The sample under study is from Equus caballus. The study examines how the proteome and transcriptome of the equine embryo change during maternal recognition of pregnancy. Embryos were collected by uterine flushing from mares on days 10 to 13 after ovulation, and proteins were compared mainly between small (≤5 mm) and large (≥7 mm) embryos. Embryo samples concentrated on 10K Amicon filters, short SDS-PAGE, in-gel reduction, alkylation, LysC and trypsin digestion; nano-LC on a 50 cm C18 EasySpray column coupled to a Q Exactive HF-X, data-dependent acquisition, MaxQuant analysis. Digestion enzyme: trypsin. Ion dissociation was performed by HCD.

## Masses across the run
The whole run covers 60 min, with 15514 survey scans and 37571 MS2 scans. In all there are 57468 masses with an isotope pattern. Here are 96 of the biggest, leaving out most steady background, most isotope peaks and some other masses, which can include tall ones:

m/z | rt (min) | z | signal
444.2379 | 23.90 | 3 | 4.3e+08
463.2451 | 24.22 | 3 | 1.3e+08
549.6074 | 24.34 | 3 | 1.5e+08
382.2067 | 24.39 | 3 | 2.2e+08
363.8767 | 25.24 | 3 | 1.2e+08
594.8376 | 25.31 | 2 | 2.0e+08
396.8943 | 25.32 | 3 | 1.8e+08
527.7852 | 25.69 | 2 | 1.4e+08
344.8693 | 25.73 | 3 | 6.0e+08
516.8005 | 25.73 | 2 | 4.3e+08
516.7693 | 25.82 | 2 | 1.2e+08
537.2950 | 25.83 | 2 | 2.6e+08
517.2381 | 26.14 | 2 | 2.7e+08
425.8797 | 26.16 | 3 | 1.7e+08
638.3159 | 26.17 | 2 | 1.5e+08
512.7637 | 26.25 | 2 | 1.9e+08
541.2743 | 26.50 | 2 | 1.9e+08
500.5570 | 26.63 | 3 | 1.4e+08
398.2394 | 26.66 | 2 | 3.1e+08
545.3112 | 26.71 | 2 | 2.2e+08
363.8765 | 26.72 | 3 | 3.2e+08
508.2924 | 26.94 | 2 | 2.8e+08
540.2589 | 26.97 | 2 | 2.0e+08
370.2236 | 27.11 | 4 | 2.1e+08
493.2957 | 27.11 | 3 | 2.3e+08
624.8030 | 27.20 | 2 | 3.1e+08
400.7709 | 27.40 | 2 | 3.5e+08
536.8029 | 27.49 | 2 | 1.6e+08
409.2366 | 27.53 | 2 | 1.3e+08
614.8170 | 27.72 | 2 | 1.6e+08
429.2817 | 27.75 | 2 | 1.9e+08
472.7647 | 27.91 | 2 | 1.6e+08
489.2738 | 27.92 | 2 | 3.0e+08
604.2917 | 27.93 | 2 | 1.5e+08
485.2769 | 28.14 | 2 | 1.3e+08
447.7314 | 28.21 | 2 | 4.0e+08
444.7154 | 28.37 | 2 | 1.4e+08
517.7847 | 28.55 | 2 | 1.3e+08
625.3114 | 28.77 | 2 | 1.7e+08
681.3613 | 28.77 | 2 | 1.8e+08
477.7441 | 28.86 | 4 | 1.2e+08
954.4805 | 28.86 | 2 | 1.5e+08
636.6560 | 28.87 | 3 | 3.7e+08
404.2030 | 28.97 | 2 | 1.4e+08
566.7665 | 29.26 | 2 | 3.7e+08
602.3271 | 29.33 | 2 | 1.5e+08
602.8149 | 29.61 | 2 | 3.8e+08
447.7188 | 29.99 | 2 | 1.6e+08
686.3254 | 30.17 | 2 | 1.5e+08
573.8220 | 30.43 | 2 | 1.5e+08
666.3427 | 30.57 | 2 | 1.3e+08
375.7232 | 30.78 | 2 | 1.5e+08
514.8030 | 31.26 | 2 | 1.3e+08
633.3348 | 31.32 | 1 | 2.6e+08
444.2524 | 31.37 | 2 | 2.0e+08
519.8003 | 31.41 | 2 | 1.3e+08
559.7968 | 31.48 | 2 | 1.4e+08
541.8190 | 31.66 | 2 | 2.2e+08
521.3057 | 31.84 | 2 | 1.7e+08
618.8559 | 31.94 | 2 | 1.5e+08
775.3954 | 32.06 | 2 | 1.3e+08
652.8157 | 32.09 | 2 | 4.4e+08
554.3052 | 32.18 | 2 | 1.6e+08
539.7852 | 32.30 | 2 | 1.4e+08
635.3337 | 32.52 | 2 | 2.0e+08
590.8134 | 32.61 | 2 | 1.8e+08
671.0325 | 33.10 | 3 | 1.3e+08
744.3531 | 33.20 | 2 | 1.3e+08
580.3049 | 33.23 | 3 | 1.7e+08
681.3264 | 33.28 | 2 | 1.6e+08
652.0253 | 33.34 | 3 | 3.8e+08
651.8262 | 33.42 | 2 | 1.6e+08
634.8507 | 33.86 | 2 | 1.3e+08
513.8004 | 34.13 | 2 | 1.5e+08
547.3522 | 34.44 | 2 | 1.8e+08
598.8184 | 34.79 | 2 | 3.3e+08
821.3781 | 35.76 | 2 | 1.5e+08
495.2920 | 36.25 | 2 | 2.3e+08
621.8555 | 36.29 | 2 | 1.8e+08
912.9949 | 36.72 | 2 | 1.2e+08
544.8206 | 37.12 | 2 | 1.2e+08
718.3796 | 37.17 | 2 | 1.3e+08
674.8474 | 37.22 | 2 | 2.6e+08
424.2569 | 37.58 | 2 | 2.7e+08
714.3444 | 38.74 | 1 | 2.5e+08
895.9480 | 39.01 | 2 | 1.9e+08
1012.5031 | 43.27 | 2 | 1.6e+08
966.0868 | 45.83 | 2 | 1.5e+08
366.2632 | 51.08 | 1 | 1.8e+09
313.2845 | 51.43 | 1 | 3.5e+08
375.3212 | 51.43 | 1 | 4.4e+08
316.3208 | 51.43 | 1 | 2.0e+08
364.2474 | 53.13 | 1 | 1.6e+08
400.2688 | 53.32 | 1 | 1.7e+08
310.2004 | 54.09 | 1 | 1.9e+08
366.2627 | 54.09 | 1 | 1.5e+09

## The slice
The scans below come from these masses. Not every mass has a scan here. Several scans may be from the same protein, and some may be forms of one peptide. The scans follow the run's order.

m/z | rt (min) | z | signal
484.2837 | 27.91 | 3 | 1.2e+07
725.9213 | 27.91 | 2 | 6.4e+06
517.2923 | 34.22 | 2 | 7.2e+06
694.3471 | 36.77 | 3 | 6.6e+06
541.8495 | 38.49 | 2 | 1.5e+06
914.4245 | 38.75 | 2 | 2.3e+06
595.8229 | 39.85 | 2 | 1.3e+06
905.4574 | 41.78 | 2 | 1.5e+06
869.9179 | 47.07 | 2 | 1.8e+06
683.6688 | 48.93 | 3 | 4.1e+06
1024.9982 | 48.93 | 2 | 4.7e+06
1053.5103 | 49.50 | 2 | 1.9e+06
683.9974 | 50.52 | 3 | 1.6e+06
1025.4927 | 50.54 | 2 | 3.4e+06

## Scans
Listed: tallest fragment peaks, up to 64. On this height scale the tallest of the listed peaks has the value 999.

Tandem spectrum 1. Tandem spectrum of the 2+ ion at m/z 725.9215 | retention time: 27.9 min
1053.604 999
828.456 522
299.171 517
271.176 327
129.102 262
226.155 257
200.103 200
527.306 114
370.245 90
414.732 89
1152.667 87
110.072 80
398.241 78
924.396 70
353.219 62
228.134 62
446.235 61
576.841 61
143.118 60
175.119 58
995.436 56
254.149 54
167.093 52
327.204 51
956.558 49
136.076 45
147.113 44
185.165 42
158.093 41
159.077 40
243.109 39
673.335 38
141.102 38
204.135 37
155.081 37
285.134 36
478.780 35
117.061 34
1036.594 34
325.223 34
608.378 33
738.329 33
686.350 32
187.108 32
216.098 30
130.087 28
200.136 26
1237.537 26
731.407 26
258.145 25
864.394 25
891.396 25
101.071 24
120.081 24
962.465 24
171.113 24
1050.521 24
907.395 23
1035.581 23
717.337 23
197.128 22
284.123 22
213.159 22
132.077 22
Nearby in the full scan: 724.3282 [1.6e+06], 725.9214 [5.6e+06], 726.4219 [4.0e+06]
Assignment: AGAVVPKPTALPSSR, confident, 99%
Source protein: NADH dehydrogenase [ubiquinone] iron-sulfur protein 7, mitochondrial (NDUFS7, F7D489)
Explained peaks:
- y10, 1053.604
- y8, 828.456
- b4, 299.171
- a4, 271.176
- internal PK, 226.155
- b3, 200.103
- y10++, 527.306
- a5, 370.245
- y8++, 414.732
- y11, 1152.667
- b5, 398.241
- internal GAV, 228.134
- y4, 446.235
- y11++, 576.841
- internal AV-CO, 143.118
- y1, 175.119
- internal KPT, 327.204
- y9, 956.558
- y1-NH3, 158.093
- y9++, 478.780
- internal VPK, 325.223
- internal PKPTAL, 608.378
- y7, 731.407
- a2, 101.071
- internal AV, 171.113
- internal VP, 197.128

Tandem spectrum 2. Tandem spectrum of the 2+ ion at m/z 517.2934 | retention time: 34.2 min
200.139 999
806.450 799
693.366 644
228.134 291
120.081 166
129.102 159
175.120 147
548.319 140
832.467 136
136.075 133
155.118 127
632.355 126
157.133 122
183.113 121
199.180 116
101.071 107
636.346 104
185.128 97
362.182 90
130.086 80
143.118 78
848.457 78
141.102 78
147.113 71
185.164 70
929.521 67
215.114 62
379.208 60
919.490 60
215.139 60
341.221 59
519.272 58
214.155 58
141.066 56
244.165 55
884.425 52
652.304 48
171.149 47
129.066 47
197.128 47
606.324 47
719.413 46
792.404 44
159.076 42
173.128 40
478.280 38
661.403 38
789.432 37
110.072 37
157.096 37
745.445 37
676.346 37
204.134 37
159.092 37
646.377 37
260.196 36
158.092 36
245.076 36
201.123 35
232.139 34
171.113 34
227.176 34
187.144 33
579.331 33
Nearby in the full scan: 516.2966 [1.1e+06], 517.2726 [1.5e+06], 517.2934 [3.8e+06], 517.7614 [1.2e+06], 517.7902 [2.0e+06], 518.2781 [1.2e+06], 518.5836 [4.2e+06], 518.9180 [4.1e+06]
Assignment: LAELC[+57.0215]SVLK at M+1, fairly confident, 90%
Source protein: Importin 4 (IPO4, F6Q4X9)
Explained peaks:
- y1-H2O, 129.102
- a2, 157.133
- b2, 185.128
- y1-NH3, 130.086
- y7, 848.457
- y1, 147.113
- y8, 919.490
- y4-NH3++, 215.139
- y5, 606.324
- y6, 719.413
- y2, 260.196

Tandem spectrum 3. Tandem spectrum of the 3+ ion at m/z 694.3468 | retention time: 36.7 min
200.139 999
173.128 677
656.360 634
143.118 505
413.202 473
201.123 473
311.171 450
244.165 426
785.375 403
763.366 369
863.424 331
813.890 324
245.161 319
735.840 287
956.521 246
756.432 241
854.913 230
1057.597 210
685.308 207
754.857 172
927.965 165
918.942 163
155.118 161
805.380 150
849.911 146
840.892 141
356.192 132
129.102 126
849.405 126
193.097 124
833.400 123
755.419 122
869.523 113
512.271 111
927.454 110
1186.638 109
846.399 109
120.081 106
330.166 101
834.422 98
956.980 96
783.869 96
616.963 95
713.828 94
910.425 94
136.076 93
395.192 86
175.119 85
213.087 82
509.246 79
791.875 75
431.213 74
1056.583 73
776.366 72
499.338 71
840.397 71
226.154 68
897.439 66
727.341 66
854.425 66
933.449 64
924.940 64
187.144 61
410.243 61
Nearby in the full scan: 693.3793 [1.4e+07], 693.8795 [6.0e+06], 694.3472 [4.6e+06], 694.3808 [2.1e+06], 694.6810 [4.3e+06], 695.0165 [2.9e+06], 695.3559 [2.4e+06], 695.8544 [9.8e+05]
Assignment: unknown

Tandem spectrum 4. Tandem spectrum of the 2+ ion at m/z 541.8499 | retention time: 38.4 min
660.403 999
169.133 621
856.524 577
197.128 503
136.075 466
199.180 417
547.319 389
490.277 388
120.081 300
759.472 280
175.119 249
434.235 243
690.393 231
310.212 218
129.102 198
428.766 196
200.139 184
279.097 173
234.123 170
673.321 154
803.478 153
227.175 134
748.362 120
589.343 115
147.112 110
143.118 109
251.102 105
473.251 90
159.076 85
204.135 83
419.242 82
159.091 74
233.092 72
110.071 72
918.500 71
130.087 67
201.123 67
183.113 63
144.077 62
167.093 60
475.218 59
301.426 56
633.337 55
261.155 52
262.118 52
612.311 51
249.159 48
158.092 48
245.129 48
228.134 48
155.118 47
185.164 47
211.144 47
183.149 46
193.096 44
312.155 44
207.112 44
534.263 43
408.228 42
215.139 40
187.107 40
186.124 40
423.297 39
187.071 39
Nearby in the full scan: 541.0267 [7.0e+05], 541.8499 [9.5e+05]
Assignment: LLPVLLSTAR, confident, 99%
Source protein: Importin 4 (IPO4, F6Q4X9)
Explained peaks:
- y6, 660.403
- y8, 856.524
- a2, 199.180
- y5, 547.319
- y7, 759.472
- y1, 175.119
- y4, 434.235
- internal LPV, 310.212
- y8++, 428.766
- b2, 227.175
- y1-NH3, 158.092
- b4, 423.297

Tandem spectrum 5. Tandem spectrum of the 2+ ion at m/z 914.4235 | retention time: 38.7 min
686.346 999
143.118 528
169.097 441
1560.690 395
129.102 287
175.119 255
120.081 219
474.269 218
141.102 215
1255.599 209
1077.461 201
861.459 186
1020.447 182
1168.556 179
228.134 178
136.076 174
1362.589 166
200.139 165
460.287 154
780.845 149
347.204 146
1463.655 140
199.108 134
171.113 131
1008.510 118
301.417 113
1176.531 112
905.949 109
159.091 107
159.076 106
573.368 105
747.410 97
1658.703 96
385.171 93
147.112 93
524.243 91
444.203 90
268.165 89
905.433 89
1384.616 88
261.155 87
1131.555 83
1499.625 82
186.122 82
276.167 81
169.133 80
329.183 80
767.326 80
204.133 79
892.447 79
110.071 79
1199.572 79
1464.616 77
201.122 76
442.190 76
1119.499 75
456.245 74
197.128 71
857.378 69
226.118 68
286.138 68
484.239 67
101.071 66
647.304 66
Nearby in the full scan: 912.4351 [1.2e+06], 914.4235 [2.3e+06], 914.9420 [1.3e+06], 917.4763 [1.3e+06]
Assignment: APVPTGEVYFAD[+57.0215]SFDR, doubtful, 25%; or APVPTGE[+57.0215]VYFADSFDR, doubtful, 10%
The site of the modification is ambiguous.
Source protein: Calnexin (CANX, F6SPH9), if the peptide is right
Explained peaks under the best match:
- b2, 169.097
- y13, 1560.690
- y1, 175.119
- imm(F), 120.081
- a2, 141.102
- y8, 1077.461
- imm(Y), 136.076
- y11, 1362.589
- y13++, 780.845
- b4-H2O, 347.204
- y12, 1463.655
- y9, 1176.531
- internal PTGE, 385.171
- y4, 524.243
- b3, 268.165
- precursor-H2O++, 905.433
- y6, 767.326
- internal GEV, 286.138
- internal PTGEV, 484.239
- internal PTGEVY, 647.304

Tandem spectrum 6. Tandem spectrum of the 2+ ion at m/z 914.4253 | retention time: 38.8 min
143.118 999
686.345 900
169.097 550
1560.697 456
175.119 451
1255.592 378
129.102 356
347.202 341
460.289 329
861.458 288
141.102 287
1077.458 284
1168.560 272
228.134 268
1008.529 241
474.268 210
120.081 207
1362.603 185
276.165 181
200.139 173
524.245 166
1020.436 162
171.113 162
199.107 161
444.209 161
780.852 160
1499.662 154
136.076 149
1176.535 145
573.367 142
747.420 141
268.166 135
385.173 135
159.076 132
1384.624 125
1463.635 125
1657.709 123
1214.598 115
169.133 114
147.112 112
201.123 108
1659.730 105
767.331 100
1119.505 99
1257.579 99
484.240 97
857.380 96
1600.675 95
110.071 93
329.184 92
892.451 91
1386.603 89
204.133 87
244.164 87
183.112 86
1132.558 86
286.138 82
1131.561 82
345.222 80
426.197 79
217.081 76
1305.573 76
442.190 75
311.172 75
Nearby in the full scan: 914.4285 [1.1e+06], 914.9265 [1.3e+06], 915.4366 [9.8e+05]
Assignment: APVPTGEVYFAD[+57.0215]SFDR, tentative, 60%; or APVPTGE[+57.0215]VYFADSFDR, doubtful, 10%
The site of the modification is ambiguous.
Source protein: Calnexin (CANX, F6SPH9), if the peptide is right
Explained peaks under the best match:
- b2, 169.097
- y13, 1560.697
- y1, 175.119
- a2, 141.102
- y8, 1077.458
- imm(F), 120.081
- y11, 1362.603
- y4, 524.245
- y13++, 780.852
- imm(Y), 136.076
- y9, 1176.535
- b3, 268.166
- internal PTGE, 385.173
- y12, 1463.635
- y6, 767.331
- internal PTGEV, 484.240
- b11, 1132.558
- internal GEV, 286.138
- y10, 1305.573

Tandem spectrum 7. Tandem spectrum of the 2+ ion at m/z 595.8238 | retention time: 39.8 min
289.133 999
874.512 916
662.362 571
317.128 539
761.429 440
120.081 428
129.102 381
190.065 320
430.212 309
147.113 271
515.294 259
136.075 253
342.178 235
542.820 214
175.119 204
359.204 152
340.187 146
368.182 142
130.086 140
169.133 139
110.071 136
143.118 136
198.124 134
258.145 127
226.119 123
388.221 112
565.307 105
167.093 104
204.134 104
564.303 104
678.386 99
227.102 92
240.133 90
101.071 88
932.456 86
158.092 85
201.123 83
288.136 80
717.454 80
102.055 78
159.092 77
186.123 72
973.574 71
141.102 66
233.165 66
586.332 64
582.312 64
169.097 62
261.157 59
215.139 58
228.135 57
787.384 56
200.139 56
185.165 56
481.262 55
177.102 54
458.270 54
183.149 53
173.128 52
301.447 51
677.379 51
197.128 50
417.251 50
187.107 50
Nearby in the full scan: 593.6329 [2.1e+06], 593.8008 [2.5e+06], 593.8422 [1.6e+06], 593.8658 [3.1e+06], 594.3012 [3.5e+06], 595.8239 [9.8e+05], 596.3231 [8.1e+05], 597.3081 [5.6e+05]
Assignment: [+57.0215]-C[+57.0215]VLVFGVPSR, fairly confident, 90%
Source protein: Delta-aminolevulinic acid dehydratase (ALAD, A0A9L0RDT1)
Explained peaks:
- a2, 289.133
- y8, 874.512
- y6, 662.362
- b2, 317.128
- y7, 761.429
- imm(F), 120.081
- a1, 190.065
- b3, 430.212
- y5, 515.294
- y3-NH3, 342.178
- y1, 175.119
- y3, 359.204
- internal VP-CO, 169.133
- y1-NH3, 158.092
- y9, 973.574
- y4, 458.270
- internal VP, 197.128
- internal LVFG, 417.251

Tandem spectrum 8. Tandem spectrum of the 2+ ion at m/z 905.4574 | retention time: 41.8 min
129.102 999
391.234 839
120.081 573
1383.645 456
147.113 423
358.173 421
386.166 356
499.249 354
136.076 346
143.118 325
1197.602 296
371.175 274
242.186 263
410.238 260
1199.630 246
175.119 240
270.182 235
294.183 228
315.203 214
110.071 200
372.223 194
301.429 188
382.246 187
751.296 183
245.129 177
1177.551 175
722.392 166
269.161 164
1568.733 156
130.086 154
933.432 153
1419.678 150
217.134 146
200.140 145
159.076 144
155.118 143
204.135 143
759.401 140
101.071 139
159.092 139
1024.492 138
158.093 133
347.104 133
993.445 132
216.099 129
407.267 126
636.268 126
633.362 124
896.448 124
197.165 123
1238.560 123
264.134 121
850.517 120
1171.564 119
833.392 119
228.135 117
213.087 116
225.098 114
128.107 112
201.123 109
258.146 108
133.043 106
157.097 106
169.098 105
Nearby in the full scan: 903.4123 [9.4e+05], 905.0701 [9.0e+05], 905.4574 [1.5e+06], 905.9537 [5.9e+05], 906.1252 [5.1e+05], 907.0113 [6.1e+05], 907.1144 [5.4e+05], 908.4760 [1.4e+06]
Assignment: KIANPDFFEDLEPFK, confident, 99%
Source protein: Calnexin (CANX, F6SPH9)
Explained peaks:
- y1-H2O, 129.102
- y3, 391.234
- imm(F), 120.081
- y11, 1383.645
- y1, 147.113
- b2, 242.186
- b4-NH3, 410.238
- y2, 294.183
- internal PDFFED, 751.296
- b10, 1177.551
- y13, 1568.733
- y1-NH3, 130.086
- b12, 1419.678
- y8, 1024.492
- internal PDFFE, 636.268
- y5, 633.362
- precursor-H2O++, 896.448
- y9, 1171.564

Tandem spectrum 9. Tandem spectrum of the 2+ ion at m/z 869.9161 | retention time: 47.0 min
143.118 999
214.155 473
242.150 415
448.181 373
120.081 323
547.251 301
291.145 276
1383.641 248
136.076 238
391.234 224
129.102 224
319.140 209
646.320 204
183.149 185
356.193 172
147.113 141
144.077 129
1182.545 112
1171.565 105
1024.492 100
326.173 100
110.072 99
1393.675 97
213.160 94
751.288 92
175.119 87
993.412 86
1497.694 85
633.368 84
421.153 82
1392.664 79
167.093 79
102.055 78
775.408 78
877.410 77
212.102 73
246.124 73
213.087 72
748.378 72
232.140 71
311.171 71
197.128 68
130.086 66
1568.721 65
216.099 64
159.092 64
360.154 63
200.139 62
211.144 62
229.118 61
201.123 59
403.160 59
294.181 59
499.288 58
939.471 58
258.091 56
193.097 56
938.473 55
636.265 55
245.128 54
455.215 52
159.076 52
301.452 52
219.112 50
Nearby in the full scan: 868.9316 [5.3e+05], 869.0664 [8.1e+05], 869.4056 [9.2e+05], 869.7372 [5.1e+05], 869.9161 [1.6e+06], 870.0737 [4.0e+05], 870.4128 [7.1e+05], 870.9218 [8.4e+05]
Compared with scan 8, the neutral mass is about 71.08 Da lighter. The peaks in common include that scan's y1, y2, y3, y5, y8, y9, y11 and y13.
Assignment: [+57.0215]-IANPDFFEDLEPFK, fairly confident, 85%
Source protein: Calnexin (CANX, F6SPH9)
Explained peaks:
- a1, 143.118
- a2, 214.155
- b2, 242.150
- imm(F), 120.081
- y11, 1383.641
- y3, 391.234
- y1-H2O, 129.102
- b3, 356.193
- y1, 147.113
- y9, 1171.565
- y8, 1024.492
- internal PDFFED, 751.288
- y12, 1497.694
- y5, 633.368
- imm(E), 102.055
- internal NP, 212.102
- internal PD, 213.087
- y6, 748.378
- y1-NH3, 130.086
- y13, 1568.721
- internal PDF, 360.154
- internal DL, 229.118
- internal DL-CO, 201.123
- y2, 294.181
- internal PDFFE, 636.265
- internal PF, 245.128
- internal DLEP, 455.215

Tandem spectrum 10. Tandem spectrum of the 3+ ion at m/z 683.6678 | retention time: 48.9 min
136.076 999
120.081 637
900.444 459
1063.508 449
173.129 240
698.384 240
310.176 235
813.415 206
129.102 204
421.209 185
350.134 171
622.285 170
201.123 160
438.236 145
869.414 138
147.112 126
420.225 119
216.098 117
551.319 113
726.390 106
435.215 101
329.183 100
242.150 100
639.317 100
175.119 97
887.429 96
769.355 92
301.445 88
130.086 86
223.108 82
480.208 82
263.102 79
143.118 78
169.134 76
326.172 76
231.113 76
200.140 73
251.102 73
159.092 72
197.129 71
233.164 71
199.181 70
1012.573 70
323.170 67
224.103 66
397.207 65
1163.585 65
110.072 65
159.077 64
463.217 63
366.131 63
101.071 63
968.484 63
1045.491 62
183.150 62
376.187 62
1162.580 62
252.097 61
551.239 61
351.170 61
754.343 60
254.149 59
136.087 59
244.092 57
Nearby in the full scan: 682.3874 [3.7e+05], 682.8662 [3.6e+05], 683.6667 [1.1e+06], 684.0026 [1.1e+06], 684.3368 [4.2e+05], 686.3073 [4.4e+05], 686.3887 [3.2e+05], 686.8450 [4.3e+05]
Assignment: NGPVEAAFTVYSDFLQYK, confident, 99%
Source protein: Cathepsin B (CTSB, A0A3Q2LB56)
Explained peaks:
- imm(Y), 136.076
- imm(F), 120.081
- y7, 900.444
- y8, 1063.508
- internal TV-CO, 173.129
- y5, 698.384
- y2, 310.176
- y6, 813.415
- y1-H2O, 129.102
- y3-NH3, 421.209
- internal SDF, 350.134
- b7-NH3, 622.285
- internal TV, 201.123
- y3, 438.236
- b9-H2O, 869.414
- y1, 147.112
- y3-H2O, 420.225
- y4, 551.319
- internal LQ, 242.150
- b7, 639.317
- b9, 887.429
- b8-NH3, 769.355
- y1-NH3, 130.086
- internal YS-CO, 223.108
- b5-NH3, 480.208
- internal DF, 263.102
- internal PV-CO, 169.134
- internal PVE, 326.172
- internal YS, 251.102
- internal PV, 197.129
- internal PVEA, 397.207
- y9 isotope, 1163.585
- internal SDFL, 463.217
- internal YSD, 366.131
- imm(Q), 101.071
- b10-H2O, 968.484
- y8-H2O, 1045.491
- internal DFL, 376.187
- y9, 1162.580
- b3-NH3, 252.097
- b6-NH3, 551.239
- b4-NH3, 351.170
- internal GPV, 254.149

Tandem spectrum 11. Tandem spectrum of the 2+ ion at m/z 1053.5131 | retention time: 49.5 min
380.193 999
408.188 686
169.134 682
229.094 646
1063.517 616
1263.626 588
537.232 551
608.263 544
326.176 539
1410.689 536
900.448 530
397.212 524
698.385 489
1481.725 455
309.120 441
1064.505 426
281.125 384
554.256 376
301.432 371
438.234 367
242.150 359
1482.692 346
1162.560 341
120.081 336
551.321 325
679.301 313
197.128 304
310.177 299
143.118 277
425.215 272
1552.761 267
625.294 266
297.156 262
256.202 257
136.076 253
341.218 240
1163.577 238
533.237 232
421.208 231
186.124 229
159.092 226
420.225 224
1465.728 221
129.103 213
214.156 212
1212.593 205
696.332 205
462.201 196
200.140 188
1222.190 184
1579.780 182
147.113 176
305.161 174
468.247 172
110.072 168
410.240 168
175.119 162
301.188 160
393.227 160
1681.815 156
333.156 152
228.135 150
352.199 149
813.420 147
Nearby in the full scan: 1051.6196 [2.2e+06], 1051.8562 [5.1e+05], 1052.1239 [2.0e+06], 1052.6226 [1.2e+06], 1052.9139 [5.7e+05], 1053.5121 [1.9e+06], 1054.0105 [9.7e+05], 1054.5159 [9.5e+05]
Assignment: no peptide assigned

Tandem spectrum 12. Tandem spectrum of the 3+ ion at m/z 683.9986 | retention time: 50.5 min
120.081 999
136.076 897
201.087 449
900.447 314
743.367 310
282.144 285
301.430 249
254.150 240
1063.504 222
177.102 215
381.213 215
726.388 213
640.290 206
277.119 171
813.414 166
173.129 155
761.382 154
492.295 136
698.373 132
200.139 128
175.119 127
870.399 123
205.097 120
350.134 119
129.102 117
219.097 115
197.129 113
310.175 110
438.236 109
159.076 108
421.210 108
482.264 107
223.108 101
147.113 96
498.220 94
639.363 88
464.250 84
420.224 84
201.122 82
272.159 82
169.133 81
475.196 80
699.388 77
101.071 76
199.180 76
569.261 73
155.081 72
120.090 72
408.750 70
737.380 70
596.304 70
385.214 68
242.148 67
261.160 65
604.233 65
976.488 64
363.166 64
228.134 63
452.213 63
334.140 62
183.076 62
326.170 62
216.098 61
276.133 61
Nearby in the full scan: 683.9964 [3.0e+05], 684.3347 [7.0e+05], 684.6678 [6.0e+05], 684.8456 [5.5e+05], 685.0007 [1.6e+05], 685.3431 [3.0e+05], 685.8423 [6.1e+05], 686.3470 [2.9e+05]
Against scan 10, this peptide measures about 0.99 Da heavier. Recurring here: scan 10's y1, y2, y3, y6, y7 and y8.
Assignment: N[+0.9840]GPVEAAFTVYSDFLQYK, fairly confident, 95%
Source protein: Cathepsin B (CTSB, A0A3Q2LB56)
Explained peaks:
- imm(F), 120.081
- imm(Y), 136.076
- y7, 900.447
- internal GPV, 254.150
- y8, 1063.504
- b7, 640.290
- y6, 813.414
- b9-H2O, 870.399
- internal SDF, 350.134
- y1-H2O, 129.102
- y2, 310.175
- y3, 438.236
- y3-NH3, 421.210
- y1, 147.113
- b5, 498.220
- y3-H2O, 420.224
- imm(Q), 101.071
- b6, 569.261
- internal PVE, 326.170

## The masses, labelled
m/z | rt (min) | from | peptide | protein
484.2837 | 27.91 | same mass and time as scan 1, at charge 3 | AGAVVPKPTALPSSR | NDUFS7
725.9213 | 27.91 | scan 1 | AGAVVPKPTALPSSR | NDUFS7
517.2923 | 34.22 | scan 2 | LAELC[+57.0215]SVLK at M+1 | IPO4
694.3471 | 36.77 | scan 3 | no label | -
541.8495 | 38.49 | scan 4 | LLPVLLSTAR | IPO4
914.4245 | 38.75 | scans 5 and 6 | APVPTGEVYFAD[+57.0215]SFDR (uncertain) | CANX, if the peptide is right
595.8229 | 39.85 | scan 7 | [+57.0215]-C[+57.0215]VLVFGVPSR | ALAD
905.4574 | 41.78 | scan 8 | KIANPDFFEDLEPFK | CANX
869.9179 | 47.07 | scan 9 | [+57.0215]-IANPDFFEDLEPFK | CANX
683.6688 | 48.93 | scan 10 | NGPVEAAFTVYSDFLQYK | CTSB
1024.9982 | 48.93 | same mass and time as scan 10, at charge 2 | NGPVEAAFTVYSDFLQYK | CTSB
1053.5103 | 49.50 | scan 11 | no label | -
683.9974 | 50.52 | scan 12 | N[+0.9840]GPVEAAFTVYSDFLQYK | CTSB
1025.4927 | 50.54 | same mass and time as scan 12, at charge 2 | N[+0.9840]GPVEAAFTVYSDFLQYK | CTSB

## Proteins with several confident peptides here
- Scans 2 and 4: 2 peptides of Importin 4 (IPO4, F6Q4X9). These scans cover residues 765-773 and 870-879 of its 1051 residues.
- Scans 8 and 9: 2 peptides of Calnexin (CANX, F6SPH9). These scans cover residues 402-416 of its 586 residues. Scans 5 and 6 may belong here too.